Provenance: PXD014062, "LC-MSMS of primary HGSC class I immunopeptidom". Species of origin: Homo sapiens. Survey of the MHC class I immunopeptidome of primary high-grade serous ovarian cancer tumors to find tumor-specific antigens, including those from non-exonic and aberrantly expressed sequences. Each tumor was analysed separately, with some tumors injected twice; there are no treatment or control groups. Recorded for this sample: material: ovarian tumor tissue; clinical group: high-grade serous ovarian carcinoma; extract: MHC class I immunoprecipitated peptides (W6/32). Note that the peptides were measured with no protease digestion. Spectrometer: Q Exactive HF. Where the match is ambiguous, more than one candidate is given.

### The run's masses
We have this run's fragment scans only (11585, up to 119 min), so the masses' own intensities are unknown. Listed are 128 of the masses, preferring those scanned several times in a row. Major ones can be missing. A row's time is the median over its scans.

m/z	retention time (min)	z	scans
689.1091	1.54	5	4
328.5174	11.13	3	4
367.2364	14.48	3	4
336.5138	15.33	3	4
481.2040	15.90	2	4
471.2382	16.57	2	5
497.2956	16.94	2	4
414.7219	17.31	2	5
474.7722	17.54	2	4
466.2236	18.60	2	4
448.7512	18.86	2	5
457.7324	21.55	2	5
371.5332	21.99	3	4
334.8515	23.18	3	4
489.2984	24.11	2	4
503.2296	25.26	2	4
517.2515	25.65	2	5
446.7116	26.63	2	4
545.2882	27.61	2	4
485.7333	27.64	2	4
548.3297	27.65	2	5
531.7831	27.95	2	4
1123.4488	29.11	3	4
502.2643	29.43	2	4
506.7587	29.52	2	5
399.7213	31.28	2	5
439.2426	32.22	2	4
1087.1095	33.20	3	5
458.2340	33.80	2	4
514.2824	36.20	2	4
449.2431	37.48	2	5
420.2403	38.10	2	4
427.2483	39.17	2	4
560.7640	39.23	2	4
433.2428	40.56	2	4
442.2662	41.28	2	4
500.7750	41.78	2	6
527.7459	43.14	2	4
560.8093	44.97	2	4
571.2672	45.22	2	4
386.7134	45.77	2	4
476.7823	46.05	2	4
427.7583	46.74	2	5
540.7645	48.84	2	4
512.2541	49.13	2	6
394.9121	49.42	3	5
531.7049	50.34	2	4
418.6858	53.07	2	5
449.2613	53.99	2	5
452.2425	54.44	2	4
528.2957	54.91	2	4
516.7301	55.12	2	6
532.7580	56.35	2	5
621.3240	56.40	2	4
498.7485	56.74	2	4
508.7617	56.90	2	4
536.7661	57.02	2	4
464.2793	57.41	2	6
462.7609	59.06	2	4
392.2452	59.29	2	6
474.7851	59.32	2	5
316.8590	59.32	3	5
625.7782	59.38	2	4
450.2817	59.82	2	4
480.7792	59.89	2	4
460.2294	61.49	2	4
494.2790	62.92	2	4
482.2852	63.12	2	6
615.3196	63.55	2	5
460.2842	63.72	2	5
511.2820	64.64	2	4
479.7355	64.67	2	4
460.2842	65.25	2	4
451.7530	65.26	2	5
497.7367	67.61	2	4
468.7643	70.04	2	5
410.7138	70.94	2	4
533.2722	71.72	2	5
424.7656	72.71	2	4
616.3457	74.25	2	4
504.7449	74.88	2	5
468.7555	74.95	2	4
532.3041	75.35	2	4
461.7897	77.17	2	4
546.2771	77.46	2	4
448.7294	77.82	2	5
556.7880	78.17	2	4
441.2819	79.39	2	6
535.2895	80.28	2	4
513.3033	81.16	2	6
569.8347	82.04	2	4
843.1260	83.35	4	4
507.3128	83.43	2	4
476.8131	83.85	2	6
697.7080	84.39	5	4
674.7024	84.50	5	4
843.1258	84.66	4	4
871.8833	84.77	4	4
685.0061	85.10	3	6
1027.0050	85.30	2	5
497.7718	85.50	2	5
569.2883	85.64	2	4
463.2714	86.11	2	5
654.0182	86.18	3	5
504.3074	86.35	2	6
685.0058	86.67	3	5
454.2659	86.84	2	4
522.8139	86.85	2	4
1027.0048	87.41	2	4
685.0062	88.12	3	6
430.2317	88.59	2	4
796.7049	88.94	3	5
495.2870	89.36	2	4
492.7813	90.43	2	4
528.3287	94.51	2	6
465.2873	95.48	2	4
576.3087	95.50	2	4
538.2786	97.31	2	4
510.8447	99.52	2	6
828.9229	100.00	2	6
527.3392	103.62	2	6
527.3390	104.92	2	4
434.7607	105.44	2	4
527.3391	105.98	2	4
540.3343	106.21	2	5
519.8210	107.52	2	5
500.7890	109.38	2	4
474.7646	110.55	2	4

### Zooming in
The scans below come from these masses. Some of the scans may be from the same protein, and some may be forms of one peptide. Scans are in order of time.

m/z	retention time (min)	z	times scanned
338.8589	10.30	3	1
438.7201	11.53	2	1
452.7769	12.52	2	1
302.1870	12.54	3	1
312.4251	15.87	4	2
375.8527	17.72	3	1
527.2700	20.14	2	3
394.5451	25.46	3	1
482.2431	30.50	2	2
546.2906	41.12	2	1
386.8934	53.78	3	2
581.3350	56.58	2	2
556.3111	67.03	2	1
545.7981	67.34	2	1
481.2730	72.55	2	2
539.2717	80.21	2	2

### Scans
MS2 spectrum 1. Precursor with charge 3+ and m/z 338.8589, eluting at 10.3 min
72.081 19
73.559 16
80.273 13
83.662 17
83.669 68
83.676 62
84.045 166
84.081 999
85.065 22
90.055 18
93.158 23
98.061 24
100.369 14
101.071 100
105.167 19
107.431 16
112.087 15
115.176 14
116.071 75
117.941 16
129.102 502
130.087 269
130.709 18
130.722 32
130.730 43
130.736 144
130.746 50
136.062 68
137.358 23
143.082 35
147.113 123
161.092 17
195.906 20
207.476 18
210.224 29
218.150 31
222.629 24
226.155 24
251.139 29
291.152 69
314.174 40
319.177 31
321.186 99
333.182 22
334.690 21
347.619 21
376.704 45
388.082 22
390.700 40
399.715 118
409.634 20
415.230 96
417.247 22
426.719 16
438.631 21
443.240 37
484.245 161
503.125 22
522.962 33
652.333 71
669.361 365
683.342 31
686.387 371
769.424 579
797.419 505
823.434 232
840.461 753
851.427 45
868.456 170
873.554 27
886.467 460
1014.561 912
Best hit: no peptide assigned

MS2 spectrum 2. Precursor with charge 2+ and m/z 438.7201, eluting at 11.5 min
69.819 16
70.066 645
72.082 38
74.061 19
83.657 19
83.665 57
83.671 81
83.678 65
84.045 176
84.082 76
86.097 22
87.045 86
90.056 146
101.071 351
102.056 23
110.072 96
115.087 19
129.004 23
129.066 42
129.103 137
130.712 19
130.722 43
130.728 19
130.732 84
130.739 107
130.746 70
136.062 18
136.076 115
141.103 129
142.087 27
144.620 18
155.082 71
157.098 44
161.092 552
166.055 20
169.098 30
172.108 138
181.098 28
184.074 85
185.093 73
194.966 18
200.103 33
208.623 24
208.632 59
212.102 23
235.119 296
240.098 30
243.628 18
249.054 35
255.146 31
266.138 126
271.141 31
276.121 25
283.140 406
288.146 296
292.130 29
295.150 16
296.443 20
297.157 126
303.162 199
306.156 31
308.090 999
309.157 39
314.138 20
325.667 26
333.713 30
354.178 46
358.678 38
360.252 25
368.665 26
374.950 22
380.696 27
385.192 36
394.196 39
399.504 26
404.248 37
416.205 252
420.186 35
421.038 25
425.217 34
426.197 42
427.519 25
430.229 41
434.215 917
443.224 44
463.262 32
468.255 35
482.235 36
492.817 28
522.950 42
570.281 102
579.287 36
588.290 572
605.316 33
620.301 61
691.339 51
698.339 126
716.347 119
Best hit: HPAQPGQAA (high)
Source protein: Chondroitin sulfate synthase 2 (CHPF, Q8IZ52)
Fragment matches:
imm P	70.066
imm Q-NH3	84.045
y1	90.056
imm Q	101.071
imm H	110.072
int PA-CO	141.103
int PG	155.082
y2	161.092
int PA	169.098
int AQ-CO	172.108
int AQ	200.103
b2	235.119
b5^2	266.138
y3-H2O	271.141
int QPG	283.140
b3-H2O	288.146
int PAQ	297.157
b3	306.156
int AQPG	354.178
b7^2	358.678
b8-H2O^2	385.192
b8^2	394.196
b4-H2O	416.205
y5-NH3	426.197
b4	434.215
y5	443.224
b6-H2O	570.281
int PAQPGQ	579.287
b6	588.290
b7-H2O	698.339
b7	716.347

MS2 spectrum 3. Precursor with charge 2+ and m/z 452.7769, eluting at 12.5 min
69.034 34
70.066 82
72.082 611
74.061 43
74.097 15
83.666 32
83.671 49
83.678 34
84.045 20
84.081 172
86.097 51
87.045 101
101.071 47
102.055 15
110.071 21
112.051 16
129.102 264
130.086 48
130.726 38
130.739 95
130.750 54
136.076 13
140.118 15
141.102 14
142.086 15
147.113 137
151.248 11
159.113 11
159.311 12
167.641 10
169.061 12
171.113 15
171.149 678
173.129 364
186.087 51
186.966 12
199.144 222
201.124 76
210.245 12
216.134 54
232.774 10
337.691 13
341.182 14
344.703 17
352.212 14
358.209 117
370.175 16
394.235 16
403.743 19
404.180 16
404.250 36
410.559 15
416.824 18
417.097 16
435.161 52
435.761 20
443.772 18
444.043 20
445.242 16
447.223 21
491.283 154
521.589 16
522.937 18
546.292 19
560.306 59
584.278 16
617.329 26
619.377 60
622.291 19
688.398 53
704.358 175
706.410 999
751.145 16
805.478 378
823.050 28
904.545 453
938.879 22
Best hit: VVSKSGSLK (high)
Source protein: Nucleolar and coiled-body phosphoprotein 1 (NOLC1, Q14978)
Fragment matches:
imm V	72.082
imm K-NH3	84.081
imm L/I	86.097
y1-H2O	129.102
y1-NH3	130.086
y1	147.113
a2	171.149
int SL-CO	173.129
b2	199.144
int SL	201.124
int SK	216.134
y7-H2O^2	344.703
y8-H2O^2	394.235
y4	404.250
precursor-H2O^2	443.772
y5	491.283
y6	619.377
y7-H2O	688.398
y7	706.410
y8	805.478
precursor	904.545

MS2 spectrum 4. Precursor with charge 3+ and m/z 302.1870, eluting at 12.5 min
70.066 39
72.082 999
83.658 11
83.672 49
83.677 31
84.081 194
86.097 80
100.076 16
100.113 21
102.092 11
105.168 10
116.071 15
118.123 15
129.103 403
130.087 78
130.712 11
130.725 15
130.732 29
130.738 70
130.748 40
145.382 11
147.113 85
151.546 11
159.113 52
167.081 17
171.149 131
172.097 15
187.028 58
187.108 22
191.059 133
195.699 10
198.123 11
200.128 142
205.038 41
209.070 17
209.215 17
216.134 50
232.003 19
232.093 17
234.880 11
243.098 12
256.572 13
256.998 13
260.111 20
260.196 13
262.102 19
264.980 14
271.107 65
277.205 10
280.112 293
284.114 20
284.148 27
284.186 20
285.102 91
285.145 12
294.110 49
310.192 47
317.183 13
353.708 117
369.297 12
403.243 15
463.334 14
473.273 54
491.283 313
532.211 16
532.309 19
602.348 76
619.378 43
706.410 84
Same neutral mass as scan 3, in a different charge state and at about the same time. Shared peaks include that scan's y1, y5, y6 and y7.
Best hit: VVSKSGSLK (high)
Source protein: Nucleolar and coiled-body phosphoprotein 1 (NOLC1, Q14978)
Fragment matches:
imm V	72.082
imm K-NH3	84.081
imm L/I	86.097
y1-H2O	129.103
y1-NH3	130.087
y1	147.113
int VS-CO	159.113
a2	171.149
int VS	187.108
int SK-H2O	198.123
int SK	216.134
int SGS	232.093
y2	260.196
y6^2	310.192
y7^2	353.708
y8^2	403.243
y5-H2O	473.273
y5	491.283
y6-NH3	602.348
y6	619.378
y7	706.410

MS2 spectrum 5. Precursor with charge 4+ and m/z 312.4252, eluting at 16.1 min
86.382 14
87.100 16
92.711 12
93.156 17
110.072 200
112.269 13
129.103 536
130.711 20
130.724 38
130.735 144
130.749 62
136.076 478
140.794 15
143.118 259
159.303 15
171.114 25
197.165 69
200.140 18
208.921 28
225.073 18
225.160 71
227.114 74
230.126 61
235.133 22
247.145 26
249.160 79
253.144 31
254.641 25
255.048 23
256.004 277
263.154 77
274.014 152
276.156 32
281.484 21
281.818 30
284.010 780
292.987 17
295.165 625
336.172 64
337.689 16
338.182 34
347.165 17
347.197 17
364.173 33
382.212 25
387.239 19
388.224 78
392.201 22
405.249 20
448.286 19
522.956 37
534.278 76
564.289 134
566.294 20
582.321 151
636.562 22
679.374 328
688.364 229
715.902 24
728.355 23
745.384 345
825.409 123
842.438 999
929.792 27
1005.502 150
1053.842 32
Best hit: KIYPGHGRRY (high)
Source protein: Large ribosomal subunit protein eL24 (RPL24, P83731)
Fragment matches:
imm H	110.072
imm Y	136.076
b2-NH3	225.160
y5^3	230.126
y4^2	276.156
y7^3	281.484
y5-NH3^2	336.172
y2	338.182
b3-H2O	387.239
b3-NH3	388.224
b3	405.249
y4-NH3	534.278
y5	688.364
y6-NH3	728.355
y6	745.384
y7-NH3	825.409
y7	842.438
y8	1005.502

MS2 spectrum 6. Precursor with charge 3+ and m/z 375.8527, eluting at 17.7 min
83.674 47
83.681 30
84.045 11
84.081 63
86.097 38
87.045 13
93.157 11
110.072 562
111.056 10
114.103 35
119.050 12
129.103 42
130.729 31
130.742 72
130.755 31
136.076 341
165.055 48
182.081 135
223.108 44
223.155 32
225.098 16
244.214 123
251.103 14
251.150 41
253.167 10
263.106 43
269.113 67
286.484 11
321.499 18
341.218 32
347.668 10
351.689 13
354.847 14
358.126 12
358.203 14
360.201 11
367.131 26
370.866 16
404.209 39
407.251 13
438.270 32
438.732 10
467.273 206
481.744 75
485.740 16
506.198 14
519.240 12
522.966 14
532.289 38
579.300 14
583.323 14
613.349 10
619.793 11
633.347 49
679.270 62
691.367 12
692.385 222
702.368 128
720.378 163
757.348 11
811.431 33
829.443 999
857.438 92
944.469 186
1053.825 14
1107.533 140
Best hit: HLRPESHSY (high)
Source protein: Nuclear receptor corepressor 2 (NCOR2, Q9Y618)
Fragment matches:
imm E-H2O	84.045
imm L/I	86.097
imm H	110.072
imm Y	136.076
y1	182.081
a2	223.155
y2-H2O	251.103
b2	251.150
y2	269.113
b6-H2O^2	351.689
b3	407.251
y8-H2O^2	485.740
b5	633.347
a6	692.385
b6-H2O	702.368
b6	720.378
a7	829.443
b7	857.438
b8	944.469

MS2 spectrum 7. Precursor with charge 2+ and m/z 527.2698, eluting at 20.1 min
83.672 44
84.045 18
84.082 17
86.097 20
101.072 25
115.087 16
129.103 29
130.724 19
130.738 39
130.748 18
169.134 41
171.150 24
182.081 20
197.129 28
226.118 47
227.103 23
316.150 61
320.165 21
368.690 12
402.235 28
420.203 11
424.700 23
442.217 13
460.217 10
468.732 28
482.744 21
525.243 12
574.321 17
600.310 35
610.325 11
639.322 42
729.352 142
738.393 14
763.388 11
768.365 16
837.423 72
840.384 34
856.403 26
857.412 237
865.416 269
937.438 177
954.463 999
Best hit: VPQERQPEA (high)
Source protein: E3 ubiquitin-protein ligase RNF216 (RNF216, Q9NWF9)
Fragment matches:
imm E-H2O	84.045
imm Q	101.072
a2	169.134
b2	197.129
int PQ	226.118
int PE	227.103
y3	316.150
y7-H2O^2	420.203
y8-H2O^2	468.732
b8^2	482.744
y5	600.310
b5	610.325
int PQERQ	639.322
y6	729.352
b6	738.393
y7-NH3	840.384
y7	857.412
y8-NH3	937.438
y8	954.463

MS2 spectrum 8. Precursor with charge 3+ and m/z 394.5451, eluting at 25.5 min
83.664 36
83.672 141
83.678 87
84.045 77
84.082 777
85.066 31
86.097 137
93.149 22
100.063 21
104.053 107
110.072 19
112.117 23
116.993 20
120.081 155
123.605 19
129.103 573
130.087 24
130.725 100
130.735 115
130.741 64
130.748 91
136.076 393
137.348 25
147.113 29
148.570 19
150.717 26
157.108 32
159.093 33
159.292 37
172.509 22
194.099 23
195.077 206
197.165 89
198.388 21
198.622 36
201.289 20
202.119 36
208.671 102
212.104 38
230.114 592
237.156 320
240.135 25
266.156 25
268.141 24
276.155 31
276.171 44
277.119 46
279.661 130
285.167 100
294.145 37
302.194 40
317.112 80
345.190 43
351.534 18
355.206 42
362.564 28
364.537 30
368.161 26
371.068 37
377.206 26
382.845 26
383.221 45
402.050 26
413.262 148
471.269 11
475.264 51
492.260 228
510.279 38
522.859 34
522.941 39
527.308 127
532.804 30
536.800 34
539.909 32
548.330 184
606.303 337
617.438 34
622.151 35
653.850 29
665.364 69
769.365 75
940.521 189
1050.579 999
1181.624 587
Best hit: RQKYNVRSM (high)
Source protein: Ribosomal protein uL24-like (RPL26L1, Q9UNX3) (or a close relative)
Fragment matches:
imm Q-NH3	84.045
imm K-NH3	84.082
imm M	104.053
imm Y	136.076
b3-NH3^2	198.622
b2-NH3	268.141
b4-H2O^2	279.661
b2	285.167
b3	413.262
y4	492.260
y5	606.303
y6	769.365
precursor	1181.624

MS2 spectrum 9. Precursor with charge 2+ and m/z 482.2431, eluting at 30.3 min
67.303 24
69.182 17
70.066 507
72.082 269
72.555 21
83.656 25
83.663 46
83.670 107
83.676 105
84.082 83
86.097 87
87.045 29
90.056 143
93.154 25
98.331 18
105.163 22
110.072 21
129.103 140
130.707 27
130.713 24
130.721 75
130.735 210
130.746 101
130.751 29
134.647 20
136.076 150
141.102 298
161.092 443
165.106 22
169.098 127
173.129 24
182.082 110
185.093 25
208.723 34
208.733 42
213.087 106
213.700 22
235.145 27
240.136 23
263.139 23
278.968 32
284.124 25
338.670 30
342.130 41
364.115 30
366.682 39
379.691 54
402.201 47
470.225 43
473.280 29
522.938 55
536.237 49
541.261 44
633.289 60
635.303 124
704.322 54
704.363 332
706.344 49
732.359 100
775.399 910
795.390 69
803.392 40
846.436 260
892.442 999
Best hit: APDEKYVAA (high)
Source protein: Prolyl endopeptidase-like (PREPL, Q4J6C6)
Fragment matches:
imm P	70.066
imm V	72.082
imm K-NH3	84.082
y1	90.056
imm Y	136.076
a2	141.102
y2	161.092
b2	169.098
int PD-CO	185.093
int PD	213.087
int YV-CO	235.145
int YV	263.139
b3	284.124
int PDE	342.130
b7^2	402.201
int PDEK	470.225
int DEKY	536.237
b5	541.261
int PDEKY	633.289
b6	704.322
int PDEKYV	732.359
a7	775.399
y7	795.390
b7	803.392
y8	892.442

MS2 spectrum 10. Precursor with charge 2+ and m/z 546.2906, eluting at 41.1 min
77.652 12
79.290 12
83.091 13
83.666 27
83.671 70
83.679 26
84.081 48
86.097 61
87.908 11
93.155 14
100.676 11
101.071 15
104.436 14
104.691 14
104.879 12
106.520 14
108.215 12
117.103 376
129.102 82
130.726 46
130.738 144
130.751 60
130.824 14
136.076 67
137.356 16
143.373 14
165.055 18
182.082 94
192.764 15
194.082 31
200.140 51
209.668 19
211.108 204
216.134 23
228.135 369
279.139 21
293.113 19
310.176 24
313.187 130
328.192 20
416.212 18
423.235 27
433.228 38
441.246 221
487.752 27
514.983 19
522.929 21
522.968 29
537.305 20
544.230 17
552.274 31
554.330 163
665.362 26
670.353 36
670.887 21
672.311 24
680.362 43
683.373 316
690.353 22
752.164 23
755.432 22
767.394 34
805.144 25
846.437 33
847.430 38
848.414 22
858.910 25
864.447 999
Best hit: VQPSKQLEY (high)
Source protein: Double-stranded RNA-binding protein Staufen homolog 2 (STAU2, Q9NUL3)
Fragment matches:
imm K-NH3	84.081
imm L/I	86.097
imm Q	101.071
imm Y	136.076
y1	182.082
a2	200.140
b2-NH3	211.108
int SK	216.134
b2	228.135
y2-H2O	293.113
int PSK	313.187
int QPSK	441.246
y8-H2O^2	487.752
int PSKQL	554.330
y5	680.362
int PSKQLE	683.373
y6	767.394
y7-H2O	846.437
y7	864.447

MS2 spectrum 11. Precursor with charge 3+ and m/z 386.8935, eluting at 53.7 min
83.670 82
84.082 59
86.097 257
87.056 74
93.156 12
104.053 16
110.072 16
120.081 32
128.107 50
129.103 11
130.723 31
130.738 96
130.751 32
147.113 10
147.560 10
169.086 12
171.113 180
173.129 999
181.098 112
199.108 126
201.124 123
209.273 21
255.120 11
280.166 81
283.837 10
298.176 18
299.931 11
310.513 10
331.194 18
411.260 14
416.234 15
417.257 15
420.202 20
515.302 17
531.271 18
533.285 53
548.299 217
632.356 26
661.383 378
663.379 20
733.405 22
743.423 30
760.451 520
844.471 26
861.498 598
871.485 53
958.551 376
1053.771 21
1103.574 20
Best hit: SLPTVIMRNK (high)
Source protein: A-kinase anchor protein 13 (AKAP13, Q12802)
Fragment matches:
imm K-NH3	84.082
imm L/I	86.097
imm N	87.056
imm M	104.053
y1-H2O	129.103
y1	147.113
int PT-CO	171.113
a2	173.129
int PT-H2O	181.098
int PT	199.108
b2	201.124
b3-H2O	280.166
b3	298.176
y5^2	331.194
int LPTV	411.260
y3	417.257
y4-NH3	531.271
y4	548.299
y5	661.383
y6-NH3	743.423
y6	760.451
y7-NH3	844.471
y7	861.498
y8	958.551

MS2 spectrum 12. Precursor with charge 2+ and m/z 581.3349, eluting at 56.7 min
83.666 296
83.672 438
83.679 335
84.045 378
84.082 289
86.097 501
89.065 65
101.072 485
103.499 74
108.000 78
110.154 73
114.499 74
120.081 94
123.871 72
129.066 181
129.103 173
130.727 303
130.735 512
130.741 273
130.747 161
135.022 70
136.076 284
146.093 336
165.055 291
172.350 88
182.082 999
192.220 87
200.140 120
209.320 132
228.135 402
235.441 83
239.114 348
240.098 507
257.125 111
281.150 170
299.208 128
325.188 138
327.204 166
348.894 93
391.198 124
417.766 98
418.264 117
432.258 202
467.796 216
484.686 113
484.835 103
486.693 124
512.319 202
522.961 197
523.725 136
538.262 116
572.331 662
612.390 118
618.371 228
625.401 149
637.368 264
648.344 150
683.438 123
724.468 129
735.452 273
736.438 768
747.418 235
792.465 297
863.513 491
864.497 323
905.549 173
Best hit: QQIGKVVQVY (high)
Source protein: Ribosomal protein uL24-like (RPL26L1, Q9UNX3) (or a close relative)
Fragment matches:
imm Q-NH3	84.045
imm K-NH3	84.082
imm L/I	86.097
a1	101.072
imm Y	136.076
y1	182.082
int VQ-CO	200.140
int VQ	228.135
b2-H2O	239.114
b2-NH3	240.098
b2	257.125
y2	281.150
int IGK	299.208
int VVQ	327.204
y3-H2O	391.198
b8-H2O^2	432.258
precursor-H2O^2	572.331
b6-NH3	637.368
b7-NH3	736.438
y7	792.465
b8-H2O	863.513
b8-NH3	864.497
y8	905.549

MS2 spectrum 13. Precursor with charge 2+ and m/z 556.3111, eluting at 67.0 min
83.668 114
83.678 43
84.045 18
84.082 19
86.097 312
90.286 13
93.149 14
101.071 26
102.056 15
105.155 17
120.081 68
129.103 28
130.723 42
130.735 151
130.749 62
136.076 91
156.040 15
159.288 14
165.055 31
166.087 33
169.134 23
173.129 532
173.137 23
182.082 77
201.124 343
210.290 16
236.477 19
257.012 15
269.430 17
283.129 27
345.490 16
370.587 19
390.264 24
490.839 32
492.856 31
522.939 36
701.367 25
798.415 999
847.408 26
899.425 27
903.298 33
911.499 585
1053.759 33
Best hit: TVIPRVYTY (high)
Source protein: Putative divalent cation/proton antiporter TMEM165 (TMEM165, Q9HC07)
Fragment matches:
imm L/I	86.097
imm Y	136.076
a2	173.129
y1	182.082
b2	201.124
y2	283.129
y5	701.367
y6	798.415
y7	911.499

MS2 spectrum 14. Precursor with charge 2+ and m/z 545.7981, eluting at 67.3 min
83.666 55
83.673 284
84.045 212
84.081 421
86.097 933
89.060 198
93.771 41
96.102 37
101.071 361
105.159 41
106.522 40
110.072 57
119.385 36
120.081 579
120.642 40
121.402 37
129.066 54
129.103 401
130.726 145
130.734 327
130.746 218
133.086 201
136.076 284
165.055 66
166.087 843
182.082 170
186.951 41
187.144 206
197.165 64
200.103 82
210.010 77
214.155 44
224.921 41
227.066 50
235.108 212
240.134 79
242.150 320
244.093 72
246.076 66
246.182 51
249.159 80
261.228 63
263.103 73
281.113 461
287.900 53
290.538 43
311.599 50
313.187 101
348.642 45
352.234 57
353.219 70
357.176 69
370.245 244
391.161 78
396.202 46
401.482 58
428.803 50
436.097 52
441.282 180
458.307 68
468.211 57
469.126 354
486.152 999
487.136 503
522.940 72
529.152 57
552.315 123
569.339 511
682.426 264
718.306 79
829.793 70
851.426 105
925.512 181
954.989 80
Best hit: KQIAQLQDF (high)
Source protein: Syntaxin-5 (STX5, Q13190)
Fragment matches:
imm Q-NH3	84.045
imm K-NH3	84.081
imm L/I	86.097
imm Q	101.071
imm F	120.081
y1	166.087
b2-NH3	240.134
y2-H2O	263.103
y2	281.113
int QIA	313.187
b3-H2O	352.234
b3-NH3	353.219
int LQD	357.176
b3	370.245
y3-H2O	391.161
b4	441.282
b5-NH3	552.315
b5	569.339
b6	682.426
b8	925.512

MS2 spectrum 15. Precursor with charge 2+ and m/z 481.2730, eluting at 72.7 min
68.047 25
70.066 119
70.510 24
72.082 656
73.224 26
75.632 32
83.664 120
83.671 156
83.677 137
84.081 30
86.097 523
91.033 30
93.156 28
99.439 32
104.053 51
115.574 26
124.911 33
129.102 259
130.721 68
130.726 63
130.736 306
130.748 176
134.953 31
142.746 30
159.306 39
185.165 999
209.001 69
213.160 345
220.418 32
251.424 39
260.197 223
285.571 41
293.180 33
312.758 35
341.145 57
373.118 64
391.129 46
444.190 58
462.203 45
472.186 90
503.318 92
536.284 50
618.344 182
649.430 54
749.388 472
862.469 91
Best hit: VLMDGSVKL (high)
Source protein: Mitogen-activated protein kinase kinase kinase kinase 1 (MAP4K1, Q92918)
Fragment matches:
imm V	72.082
imm K-NH3	84.081
imm L/I	86.097
imm M	104.053
a2	185.165
b2	213.160
y2	260.197
int MDGS	391.129
y5	503.318
y6	618.344
y7	749.388
y8	862.469

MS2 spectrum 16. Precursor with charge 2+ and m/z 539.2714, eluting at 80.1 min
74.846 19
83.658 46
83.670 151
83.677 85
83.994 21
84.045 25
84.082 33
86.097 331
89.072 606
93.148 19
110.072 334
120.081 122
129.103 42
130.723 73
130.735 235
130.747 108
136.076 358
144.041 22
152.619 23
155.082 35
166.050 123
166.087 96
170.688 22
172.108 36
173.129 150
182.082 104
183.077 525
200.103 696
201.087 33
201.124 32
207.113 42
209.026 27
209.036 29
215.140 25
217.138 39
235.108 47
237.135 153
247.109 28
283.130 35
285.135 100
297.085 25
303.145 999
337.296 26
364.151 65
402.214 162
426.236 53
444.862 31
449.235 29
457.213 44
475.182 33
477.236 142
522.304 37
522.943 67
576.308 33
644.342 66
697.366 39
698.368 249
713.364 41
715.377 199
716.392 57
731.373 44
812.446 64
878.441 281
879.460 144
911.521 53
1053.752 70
Best hit: AQYAEIVHF (high)
Source protein: V-type proton ATPase subunit B, kidney isoform (ATP6V1B1, P15313)
Fragment matches:
imm E-H2O	84.045
imm L/I	86.097
imm H	110.072
imm F	120.081
imm Y	136.076
y1	166.087
a2	172.108
b2-NH3	183.077
b2	200.103
int AE	201.087
int YA-CO	207.113
int YA	235.108
int VH	237.135
y2-H2O	285.135
y2	303.145
int YAE	364.151
y3	402.214
int YAEI	477.236
y5	644.342
y6-H2O	697.366
y6	715.377
y7	878.441

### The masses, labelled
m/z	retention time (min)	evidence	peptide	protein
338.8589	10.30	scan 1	unlabelled	-
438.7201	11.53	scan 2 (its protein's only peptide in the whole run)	HPAQPGQAA	CHPF (rests on one peptide)
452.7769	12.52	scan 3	VVSKSGSLK	NOLC1
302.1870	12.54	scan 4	VVSKSGSLK	NOLC1
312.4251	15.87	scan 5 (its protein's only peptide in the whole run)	KIYPGHGRRY	RPL24 (rests on one peptide)
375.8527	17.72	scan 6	HLRPESHSY	NCOR2
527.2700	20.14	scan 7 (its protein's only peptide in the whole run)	VPQERQPEA	RNF216 (rests on one peptide)
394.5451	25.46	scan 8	RQKYNVRSM	RPL26L1 (or a close relative)
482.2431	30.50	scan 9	APDEKYVAA	PREPL
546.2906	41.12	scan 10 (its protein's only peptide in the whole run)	VQPSKQLEY	STAU2 (rests on one peptide)
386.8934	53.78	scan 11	SLPTVIMRNK	AKAP13
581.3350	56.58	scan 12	QQIGKVVQVY	RPL26L1 (or a close relative)
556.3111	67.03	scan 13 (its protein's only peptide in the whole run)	TVIPRVYTY	TMEM165 (rests on one peptide)
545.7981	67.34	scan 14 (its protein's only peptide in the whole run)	KQIAQLQDF	STX5 (rests on one peptide)
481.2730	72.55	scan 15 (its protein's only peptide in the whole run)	VLMDGSVKL	MAP4K1 (rests on one peptide)
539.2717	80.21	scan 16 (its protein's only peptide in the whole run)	AQYAEIVHF	ATP6V1B1 (rests on one peptide)

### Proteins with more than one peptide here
- Scans 8 and 12: 2 peptides of Ribosomal protein uL24-like (RPL26L1, Q9UNX3). These scans cover residues 39-47 and 65-74 of its 145 residues. Each could also come from a close relative.